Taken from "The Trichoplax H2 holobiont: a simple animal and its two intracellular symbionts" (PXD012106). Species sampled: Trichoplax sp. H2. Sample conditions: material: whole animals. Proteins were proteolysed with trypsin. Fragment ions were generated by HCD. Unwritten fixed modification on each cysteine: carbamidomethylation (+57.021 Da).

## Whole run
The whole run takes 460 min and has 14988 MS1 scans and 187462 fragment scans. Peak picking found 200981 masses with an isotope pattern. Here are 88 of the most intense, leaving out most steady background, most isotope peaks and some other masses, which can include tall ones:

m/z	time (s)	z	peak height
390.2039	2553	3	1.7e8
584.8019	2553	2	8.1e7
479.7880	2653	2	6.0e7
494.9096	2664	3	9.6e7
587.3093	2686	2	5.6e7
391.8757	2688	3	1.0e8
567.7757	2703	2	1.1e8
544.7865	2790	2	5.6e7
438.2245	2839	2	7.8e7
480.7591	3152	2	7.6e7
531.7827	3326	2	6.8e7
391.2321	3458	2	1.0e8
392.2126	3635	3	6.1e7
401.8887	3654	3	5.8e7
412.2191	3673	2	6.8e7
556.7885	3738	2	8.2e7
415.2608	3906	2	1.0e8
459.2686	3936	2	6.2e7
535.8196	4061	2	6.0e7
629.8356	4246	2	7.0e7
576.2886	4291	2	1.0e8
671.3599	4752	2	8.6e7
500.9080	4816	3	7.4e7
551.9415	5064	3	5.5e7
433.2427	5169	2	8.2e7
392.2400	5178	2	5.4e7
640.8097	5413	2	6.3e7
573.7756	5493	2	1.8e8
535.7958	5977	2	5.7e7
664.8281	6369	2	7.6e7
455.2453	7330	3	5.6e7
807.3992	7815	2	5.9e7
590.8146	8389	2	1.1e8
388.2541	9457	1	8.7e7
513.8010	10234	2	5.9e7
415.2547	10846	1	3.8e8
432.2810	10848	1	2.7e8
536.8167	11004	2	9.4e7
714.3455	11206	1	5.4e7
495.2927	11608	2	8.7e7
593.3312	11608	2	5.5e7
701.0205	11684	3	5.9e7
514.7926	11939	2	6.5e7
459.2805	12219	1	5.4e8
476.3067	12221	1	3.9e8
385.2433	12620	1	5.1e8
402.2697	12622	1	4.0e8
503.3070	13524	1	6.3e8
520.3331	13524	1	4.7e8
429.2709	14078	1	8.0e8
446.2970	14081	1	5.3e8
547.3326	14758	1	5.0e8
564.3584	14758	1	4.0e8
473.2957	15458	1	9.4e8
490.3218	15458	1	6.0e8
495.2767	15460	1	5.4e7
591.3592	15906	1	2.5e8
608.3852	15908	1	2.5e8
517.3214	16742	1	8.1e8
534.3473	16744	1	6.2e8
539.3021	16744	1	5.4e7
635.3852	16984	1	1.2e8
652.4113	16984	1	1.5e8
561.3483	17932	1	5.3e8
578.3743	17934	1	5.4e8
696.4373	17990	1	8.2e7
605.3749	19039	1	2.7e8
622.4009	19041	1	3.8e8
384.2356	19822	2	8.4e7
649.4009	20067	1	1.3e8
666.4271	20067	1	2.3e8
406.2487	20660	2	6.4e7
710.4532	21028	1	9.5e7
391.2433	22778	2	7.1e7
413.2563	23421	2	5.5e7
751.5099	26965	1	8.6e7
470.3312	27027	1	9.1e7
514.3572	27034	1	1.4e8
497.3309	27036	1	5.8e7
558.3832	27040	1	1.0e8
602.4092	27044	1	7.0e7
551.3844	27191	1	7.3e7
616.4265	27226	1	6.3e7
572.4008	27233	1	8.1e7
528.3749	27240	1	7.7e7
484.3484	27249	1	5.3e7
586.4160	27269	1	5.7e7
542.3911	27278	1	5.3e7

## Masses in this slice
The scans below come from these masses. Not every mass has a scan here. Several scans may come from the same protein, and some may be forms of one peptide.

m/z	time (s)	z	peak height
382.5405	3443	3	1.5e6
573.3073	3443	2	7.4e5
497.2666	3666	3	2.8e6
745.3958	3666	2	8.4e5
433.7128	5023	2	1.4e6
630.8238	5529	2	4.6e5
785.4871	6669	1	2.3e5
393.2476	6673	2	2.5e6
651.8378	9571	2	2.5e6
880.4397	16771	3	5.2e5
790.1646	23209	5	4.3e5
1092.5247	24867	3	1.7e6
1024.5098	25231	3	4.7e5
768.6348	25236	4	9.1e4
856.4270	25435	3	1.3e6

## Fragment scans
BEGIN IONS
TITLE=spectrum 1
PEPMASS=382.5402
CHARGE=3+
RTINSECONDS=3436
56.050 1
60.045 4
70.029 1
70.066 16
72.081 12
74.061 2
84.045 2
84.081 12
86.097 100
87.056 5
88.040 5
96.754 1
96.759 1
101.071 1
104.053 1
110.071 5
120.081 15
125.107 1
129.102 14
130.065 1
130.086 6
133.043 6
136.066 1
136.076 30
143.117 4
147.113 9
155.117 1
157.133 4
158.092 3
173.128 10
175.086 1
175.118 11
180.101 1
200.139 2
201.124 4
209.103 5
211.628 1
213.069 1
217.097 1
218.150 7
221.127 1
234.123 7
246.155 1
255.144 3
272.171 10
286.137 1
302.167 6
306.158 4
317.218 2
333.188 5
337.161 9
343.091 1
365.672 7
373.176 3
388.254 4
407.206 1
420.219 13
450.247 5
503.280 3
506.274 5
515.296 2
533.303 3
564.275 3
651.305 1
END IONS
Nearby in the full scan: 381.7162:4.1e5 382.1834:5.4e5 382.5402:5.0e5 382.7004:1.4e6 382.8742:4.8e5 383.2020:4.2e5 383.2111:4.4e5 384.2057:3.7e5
Peak identities: 175.12 (y1) | 246.16 (y2) | 333.19 (y3) | 420.22 (y4) | 533.30 (y5) | 209.10 (b2) | 337.16 (b3) | 450.25 (b4) | 158.09 (y1-NH3) | 515.30 (y5-H2O) | 173.13 (internal LS-CO) | 201.12 (internal LS) | 60.05 (S immonium) | 84.05 (Q-NH3 immonium) | 86.10 (L/I immonium) | 101.07 (Q immonium) | 110.07 (H immonium) | 136.08 (Y immonium)
Matches:
1. AHQLYLSSAR [99%]
Protein: Uncharacterized protein (TRIADDRAFT_55172, B3RU65, Trichoplax adhaerens)

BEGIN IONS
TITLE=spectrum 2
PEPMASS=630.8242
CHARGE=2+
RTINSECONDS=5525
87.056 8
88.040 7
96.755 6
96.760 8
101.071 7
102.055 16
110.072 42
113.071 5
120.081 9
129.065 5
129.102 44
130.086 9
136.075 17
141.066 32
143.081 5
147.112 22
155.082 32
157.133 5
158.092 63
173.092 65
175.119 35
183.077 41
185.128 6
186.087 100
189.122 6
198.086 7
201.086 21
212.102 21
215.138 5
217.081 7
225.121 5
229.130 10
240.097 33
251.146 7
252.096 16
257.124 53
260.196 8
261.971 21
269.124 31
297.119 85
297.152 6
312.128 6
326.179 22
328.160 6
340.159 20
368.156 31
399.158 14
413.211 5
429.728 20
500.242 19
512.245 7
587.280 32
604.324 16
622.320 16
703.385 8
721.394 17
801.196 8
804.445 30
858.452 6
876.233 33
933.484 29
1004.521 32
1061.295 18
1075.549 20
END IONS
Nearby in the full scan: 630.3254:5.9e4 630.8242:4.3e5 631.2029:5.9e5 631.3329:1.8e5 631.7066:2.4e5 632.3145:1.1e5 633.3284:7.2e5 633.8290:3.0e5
Peak identities: 147.11 (y1) | 260.20 (y2) | 604.32 (y5) | 703.39 (y6) | 804.45 (y7) | 933.48 (y8) | 1004.52 (y9) | 1075.55 (y10) | 186.09 (b2) | 257.12 (b3) | 328.16 (b4) | 129.10 (y1-H2O) | 130.09 (y1-NH3) | 240.10 (b3-NH3) | 87.06 (a1) | 158.09 (a2) | 229.13 (a3) | 622.32 (prec-NH3(2+)) | 101.07 (Q immonium) | 102.06 (E immonium)
Matches:
1. NAAAETVSQELK [99%]
Protein: Probable ATP-dependent RNA helicase DDX52 (TRIADDRAFT_33010, B3SC12, Trichoplax adhaerens)

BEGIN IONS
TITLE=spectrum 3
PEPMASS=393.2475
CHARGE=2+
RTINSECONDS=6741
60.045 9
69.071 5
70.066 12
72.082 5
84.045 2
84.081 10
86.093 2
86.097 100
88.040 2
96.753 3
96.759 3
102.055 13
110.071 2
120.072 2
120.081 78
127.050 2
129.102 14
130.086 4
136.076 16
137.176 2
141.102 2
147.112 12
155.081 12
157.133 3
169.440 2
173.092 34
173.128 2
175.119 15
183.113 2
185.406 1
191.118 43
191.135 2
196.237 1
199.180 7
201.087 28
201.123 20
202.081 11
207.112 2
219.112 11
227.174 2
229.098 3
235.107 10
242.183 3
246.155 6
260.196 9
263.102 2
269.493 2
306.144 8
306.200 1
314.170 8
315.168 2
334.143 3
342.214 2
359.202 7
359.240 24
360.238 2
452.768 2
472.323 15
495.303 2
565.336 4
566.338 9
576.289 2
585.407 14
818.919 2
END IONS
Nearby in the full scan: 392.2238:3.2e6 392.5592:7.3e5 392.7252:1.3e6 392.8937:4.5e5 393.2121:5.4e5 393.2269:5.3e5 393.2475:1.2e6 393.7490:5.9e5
Peak identities: 175.12 (y1) | 246.16 (y2) | 359.24 (y3) | 472.32 (y4) | 585.41 (y5) | 201.09 (b2) | 314.17 (b3) | 342.21 (y3-NH3) | 173.09 (a2) | 84.05 (E-H2O immonium) | 86.10 (L/I immonium) | 102.06 (E immonium)
Matches:
1. AELILAR [98%]
Protein: Uncharacterized protein (TRIADDRAFT_55172, B3RU65, Trichoplax adhaerens)

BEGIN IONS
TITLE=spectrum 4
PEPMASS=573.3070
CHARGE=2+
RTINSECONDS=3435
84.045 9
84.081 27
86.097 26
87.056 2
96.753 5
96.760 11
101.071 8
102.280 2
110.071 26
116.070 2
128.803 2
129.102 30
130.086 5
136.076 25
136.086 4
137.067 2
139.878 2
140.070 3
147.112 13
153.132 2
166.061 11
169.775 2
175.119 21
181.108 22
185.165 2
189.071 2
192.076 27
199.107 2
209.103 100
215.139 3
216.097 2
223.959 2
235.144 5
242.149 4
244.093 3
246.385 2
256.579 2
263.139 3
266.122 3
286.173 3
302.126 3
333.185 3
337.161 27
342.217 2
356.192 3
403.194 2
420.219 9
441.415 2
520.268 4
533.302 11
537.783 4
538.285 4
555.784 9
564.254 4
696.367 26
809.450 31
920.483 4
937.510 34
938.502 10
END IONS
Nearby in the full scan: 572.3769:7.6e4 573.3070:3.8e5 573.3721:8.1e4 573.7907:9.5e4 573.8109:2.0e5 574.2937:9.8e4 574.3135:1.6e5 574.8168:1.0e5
The same neutral mass as scan 1, at another charge and at about the same time. Shared peaks include that scan's b2, b3, y1, y3, y4 and y5.
Peak identities: 175.12 (y1) | 333.19 (y3) | 420.22 (y4) | 533.30 (y5) | 696.37 (y6) | 809.45 (y7) | 937.51 (y8) | 537.78 (y9(2+)) | 209.10 (b2) | 337.16 (b3) | 403.19 (y4-NH3) | 920.48 (y8-NH3) | 181.11 (a2) | 242.15 (internal QL) | 266.12 (internal HQ) | 84.05 (Q-NH3 immonium) | 86.10 (L/I immonium) | 101.07 (Q immonium) | 110.07 (H immonium) | 136.08 (Y immonium) | 538.29 (y9(2+) iso1)
Matches:
1. AHQLYLSSAR [99%]
Protein: Uncharacterized protein (TRIADDRAFT_55172, B3RU65, Trichoplax adhaerens)

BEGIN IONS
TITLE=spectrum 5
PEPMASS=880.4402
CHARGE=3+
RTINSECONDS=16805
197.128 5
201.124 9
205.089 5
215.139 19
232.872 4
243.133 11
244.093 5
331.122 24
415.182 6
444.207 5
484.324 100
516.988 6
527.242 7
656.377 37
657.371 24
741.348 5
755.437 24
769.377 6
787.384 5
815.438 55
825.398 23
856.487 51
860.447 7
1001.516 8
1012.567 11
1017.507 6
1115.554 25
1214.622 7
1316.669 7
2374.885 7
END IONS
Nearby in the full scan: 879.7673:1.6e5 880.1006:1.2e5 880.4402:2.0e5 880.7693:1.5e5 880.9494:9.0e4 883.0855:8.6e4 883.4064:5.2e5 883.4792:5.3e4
Peak identities: none made
Matches: none found

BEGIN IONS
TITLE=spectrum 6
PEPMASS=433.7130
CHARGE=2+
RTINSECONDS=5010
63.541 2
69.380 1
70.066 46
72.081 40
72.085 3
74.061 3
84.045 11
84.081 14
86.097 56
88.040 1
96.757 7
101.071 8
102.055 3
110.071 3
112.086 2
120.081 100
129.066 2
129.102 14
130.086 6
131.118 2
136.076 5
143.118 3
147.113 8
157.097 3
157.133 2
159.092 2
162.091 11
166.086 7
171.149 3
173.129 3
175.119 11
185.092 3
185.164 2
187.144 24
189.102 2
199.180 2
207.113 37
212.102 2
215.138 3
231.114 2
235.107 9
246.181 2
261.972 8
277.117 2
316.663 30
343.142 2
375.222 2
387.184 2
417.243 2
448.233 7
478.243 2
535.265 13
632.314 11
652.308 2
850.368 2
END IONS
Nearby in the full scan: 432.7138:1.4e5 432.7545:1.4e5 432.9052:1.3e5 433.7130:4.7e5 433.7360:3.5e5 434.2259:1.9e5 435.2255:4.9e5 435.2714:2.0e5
Peak identities: 175.12 (y1) | 448.23 (y3) | 535.27 (y4) | 632.31 (y5) | 316.66 (y5(2+)) | 235.11 (b2) | 207.11 (a2) | 157.10 (internal SP-CO) | 185.09 (internal SP) | 70.07 (P immonium) | 86.10 (L/I immonium) | 112.09 (R-NH3 immonium) | 120.08 (F immonium)
Matches:
1. FSPSLCR [80%]
Protein: Uncharacterized protein (TRIADDRAFT_55172, B3RU65, Trichoplax adhaerens), if the peptide is right

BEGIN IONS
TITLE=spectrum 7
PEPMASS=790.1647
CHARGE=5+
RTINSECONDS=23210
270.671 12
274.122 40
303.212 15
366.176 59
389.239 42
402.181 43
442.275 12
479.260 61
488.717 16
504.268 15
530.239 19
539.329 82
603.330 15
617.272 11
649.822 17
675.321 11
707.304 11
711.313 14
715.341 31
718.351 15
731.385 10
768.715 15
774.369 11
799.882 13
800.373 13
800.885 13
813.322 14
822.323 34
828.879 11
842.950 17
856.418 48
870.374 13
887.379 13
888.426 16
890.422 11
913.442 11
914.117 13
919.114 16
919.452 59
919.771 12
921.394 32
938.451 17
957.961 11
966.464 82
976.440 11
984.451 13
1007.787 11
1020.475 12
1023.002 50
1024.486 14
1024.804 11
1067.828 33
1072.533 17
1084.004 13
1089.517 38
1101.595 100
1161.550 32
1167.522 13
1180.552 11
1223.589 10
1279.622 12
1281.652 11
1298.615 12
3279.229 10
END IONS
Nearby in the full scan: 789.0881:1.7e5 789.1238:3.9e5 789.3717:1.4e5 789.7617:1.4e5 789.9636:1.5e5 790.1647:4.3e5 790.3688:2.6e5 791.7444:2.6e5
Peak identities: 389.24 (y3) | 504.27 (y4) | 603.33 (y5) | 731.39 (y6) | 1298.62 (y12) | 649.82 (y12(2+)) | 718.35 (y13(2+)) | 799.88 (y14(2+)) | 856.42 (y15(2+)) | 966.46 (y17(2+)) | 1023.00 (y18(2+)) | 919.11 (y24(3+)) | 1024.49 (y27(3+)) | 274.12 (b2) | 402.18 (b3) | 530.24 (b4) | 617.27 (b5) | 813.32 (b14(2+)) | 957.96 (y17-NH3(2+)) | 919.45 (y24(3+) iso1)
Matches:
1. CLQQSQESNDPHSNFQLGYIYHHGTGNTQVDLEK selected as M+2 [95%]
Protein: Uncharacterized protein (TRIADDRAFT_55172, B3RU65, Trichoplax adhaerens)

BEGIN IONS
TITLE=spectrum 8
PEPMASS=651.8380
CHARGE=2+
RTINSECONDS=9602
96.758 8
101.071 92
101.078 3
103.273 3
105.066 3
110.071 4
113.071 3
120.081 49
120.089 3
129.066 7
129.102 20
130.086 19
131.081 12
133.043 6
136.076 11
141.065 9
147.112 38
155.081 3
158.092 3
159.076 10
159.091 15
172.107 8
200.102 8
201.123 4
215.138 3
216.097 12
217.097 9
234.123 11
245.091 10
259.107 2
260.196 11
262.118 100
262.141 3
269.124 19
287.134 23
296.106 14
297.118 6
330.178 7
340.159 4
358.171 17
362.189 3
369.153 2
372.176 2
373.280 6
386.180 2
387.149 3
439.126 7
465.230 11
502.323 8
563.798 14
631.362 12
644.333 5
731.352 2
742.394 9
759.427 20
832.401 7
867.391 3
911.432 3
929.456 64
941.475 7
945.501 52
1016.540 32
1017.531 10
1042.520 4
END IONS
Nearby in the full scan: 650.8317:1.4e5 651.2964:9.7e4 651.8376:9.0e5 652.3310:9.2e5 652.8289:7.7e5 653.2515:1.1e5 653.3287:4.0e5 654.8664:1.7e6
Peak identities: 147.11 (y1) | 260.20 (y2) | 373.28 (y3) | 502.32 (y4) | 631.36 (y5) | 759.43 (y6) | 945.50 (y7) | 1016.54 (y8) | 159.08 (b2) | 287.13 (b3) | 358.17 (b4) | 129.10 (y1-H2O) | 130.09 (y1-NH3) | 742.39 (y6-NH3) | 563.80 (y9-H2O(2+)) | 141.07 (b2-H2O) | 269.12 (b3-H2O) | 340.16 (b4-H2O) | 131.08 (a2) | 330.18 (a4) | 372.18 (internal EEL) | 386.18 (internal QAW) | 387.15 (internal QEE) | 101.07 (Q immonium) | 159.09 (W immonium)
Matches:
1. ASQAWQEELIK [99%]
Protein: Uncharacterized protein (TRIADDRAFT_55172, B3RU65, Trichoplax adhaerens)

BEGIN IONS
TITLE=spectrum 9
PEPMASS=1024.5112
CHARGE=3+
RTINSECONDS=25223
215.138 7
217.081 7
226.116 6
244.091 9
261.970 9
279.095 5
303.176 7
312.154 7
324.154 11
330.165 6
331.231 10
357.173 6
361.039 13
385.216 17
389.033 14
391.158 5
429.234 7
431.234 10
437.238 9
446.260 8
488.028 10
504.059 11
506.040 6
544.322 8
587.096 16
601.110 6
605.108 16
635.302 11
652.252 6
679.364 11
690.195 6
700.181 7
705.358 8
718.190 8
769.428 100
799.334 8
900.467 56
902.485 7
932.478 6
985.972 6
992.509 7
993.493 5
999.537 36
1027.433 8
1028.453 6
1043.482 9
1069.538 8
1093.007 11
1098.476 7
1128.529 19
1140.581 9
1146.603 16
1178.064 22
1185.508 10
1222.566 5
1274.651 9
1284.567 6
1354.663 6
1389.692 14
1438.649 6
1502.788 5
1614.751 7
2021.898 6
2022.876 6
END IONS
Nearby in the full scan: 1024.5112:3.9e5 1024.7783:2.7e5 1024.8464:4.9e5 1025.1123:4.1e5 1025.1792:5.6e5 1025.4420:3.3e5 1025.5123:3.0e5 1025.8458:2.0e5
Peak identities: 303.18 (y2) | 431.23 (y3) | 544.32 (y4) | 769.43 (y6) | 385.22 (y6(2+)) | 900.47 (y7) | 999.54 (y8) | 1146.60 (y9) | 1274.65 (y10) | 1389.69 (y11) | 1502.79 (y12) | 279.10 (b2) | 635.30 (b5) | 992.51 (b8) | 1222.57 (b10) | 1438.65 (b12-H2O) | 226.12 (internal PQ) | 244.09 (internal DQ) | 357.17 (internal LDQ) | 391.16 (internal DQF) | 429.23 (internal SILD)
Matches:
1. YDVKEPFIDDFSILDQFVMPQLQQR [99%]
Protein: Uncharacterized protein (TRIADDRAFT_55172, B3RU65, Trichoplax adhaerens)

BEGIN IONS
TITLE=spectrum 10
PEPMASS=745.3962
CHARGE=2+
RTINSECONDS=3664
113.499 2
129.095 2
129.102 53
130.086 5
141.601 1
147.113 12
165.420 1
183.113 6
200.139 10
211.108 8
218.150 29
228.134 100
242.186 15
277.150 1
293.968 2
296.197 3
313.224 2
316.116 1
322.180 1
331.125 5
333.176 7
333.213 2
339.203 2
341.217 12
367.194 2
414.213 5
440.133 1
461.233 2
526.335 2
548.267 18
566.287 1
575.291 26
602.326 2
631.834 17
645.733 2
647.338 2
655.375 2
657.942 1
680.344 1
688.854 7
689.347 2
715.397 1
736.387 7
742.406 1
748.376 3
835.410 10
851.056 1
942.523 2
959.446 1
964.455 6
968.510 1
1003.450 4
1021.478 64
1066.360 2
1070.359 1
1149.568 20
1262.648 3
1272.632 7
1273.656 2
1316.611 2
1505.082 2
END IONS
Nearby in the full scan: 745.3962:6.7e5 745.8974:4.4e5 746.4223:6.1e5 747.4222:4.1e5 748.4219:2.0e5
Peak identities: 147.11 (y1) | 218.15 (y2) | 333.18 (y3) | 461.23 (y4) | 548.27 (y5) | 647.34 (y6) | 748.38 (y7) | 835.41 (y8) | 964.46 (y9) | 1021.48 (y10) | 1149.57 (y11) | 575.29 (y11(2+)) | 1262.65 (y12) | 631.83 (y12(2+)) | 688.85 (y13(2+)) | 228.13 (b2) | 341.22 (b3) | 526.34 (b5) | 655.38 (b6) | 742.41 (b7) | 942.52 (b9) | 1272.63 (b12) | 129.10 (y1-H2O) | 130.09 (y1-NH3) | 566.29 (y11-H2O(2+)) | 680.34 (y13-NH3(2+)) | 211.11 (b2-NH3) | 200.14 (a2) | 313.22 (a3) | 736.39 (prec-H2O(2+)) | 242.19 (internal IK) | 331.13 (internal SQD)
Matches:
1. LNIKGESTVSQDAK [99%]
Protein: Uncharacterized protein (TRIADDRAFT_55172, B3RU65, Trichoplax adhaerens)

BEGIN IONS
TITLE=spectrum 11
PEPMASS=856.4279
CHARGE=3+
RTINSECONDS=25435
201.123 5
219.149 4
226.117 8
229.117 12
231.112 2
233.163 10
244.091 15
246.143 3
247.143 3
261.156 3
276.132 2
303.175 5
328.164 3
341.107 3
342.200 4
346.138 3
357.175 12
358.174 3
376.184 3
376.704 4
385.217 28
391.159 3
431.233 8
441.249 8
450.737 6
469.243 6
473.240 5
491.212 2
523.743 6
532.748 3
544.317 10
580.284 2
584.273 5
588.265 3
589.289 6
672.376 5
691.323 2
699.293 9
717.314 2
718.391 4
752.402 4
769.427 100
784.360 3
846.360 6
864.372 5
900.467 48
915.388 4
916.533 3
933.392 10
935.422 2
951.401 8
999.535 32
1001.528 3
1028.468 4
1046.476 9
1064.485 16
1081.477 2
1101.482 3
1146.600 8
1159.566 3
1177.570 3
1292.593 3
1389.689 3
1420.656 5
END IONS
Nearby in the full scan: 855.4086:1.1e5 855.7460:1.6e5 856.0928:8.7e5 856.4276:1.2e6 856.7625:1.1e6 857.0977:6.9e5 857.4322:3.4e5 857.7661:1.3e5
Peak identities: 303.18 (y2) | 431.23 (y3) | 544.32 (y4) | 672.38 (y5) | 769.43 (y6) | 385.22 (y6(2+)) | 900.47 (y7) | 450.74 (y7(2+)) | 999.54 (y8) | 1146.60 (y9) | 1389.69 (y11) | 864.37 (b7) | 951.40 (b8) | 1064.49 (b9) | 1177.57 (b10) | 1292.59 (b11) | 1420.66 (b12) | 752.40 (y6-NH3) | 376.70 (y6-NH3(2+)) | 469.24 (b4-H2O) | 584.27 (b5-H2O) | 699.29 (b6-H2O) | 846.36 (b7-H2O) | 933.39 (b8-H2O) | 1046.48 (b9-H2O) | 1159.57 (b10-H2O) | 201.12 (internal SI) | 219.15 (internal FV-CO) | 226.12 (internal PQ) | 229.12 (internal ID) | 244.09 (internal DQ) | 247.14 (internal FV) | 276.13 (internal QF) | 342.20 (internal ILD) | 357.18 (internal LDQ) | 376.18 (internal FID) | 391.16 (internal DQF) | 473.24 (internal PFID) | 491.21 (internal FIDD) | 588.27 (internal PFIDD)
Matches:
1. EPFIDDFSILDQFVMPQLQQR selected as M+1 [99%]
Protein: Uncharacterized protein (TRIADDRAFT_55172, B3RU65, Trichoplax adhaerens)

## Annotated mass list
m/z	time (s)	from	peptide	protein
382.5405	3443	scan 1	AHQLYLSSAR	Uncharacterized protein (B3RU65)
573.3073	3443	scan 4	AHQLYLSSAR	Uncharacterized protein (B3RU65)
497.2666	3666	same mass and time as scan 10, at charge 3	LNIKGESTVSQDAK	Uncharacterized protein (B3RU65)
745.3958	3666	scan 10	LNIKGESTVSQDAK	Uncharacterized protein (B3RU65)
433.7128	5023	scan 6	FSPSLCR (uncertain)	Uncharacterized protein (B3RU65), if the peptide is right
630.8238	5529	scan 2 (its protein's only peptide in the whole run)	NAAAETVSQELK	Probable ATP-dependent RNA helicase DDX52 (B3SC12) (rests on one peptide)
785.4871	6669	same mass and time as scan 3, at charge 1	AELILAR	Uncharacterized protein (B3RU65)
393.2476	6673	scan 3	AELILAR	Uncharacterized protein (B3RU65)
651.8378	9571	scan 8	ASQAWQEELIK	Uncharacterized protein (B3RU65)
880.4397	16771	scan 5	unknown	-
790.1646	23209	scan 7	CLQQSQESNDPHSNFQLGYIYHHGTGNTQVDLEK selected as M+2	Uncharacterized protein (B3RU65)
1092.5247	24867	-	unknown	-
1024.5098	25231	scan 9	YDVKEPFIDDFSILDQFVMPQLQQR	Uncharacterized protein (B3RU65)
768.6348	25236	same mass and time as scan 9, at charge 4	YDVKEPFIDDFSILDQFVMPQLQQR	Uncharacterized protein (B3RU65)
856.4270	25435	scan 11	EPFIDDFSILDQFVMPQLQQR selected as M+1	Uncharacterized protein (B3RU65)

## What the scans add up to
- Scans 1, 3, 4, 7, 8, 9, 10 and 11: 7 peptides of Uncharacterized protein (TRIADDRAFT_55172, B3RU65, Trichoplax adhaerens). These scans cover residues 8-32, 41-74, 147-157, 195-208, 259-265 and 282-291 of its 587 residues. Scan 6 may belong here too.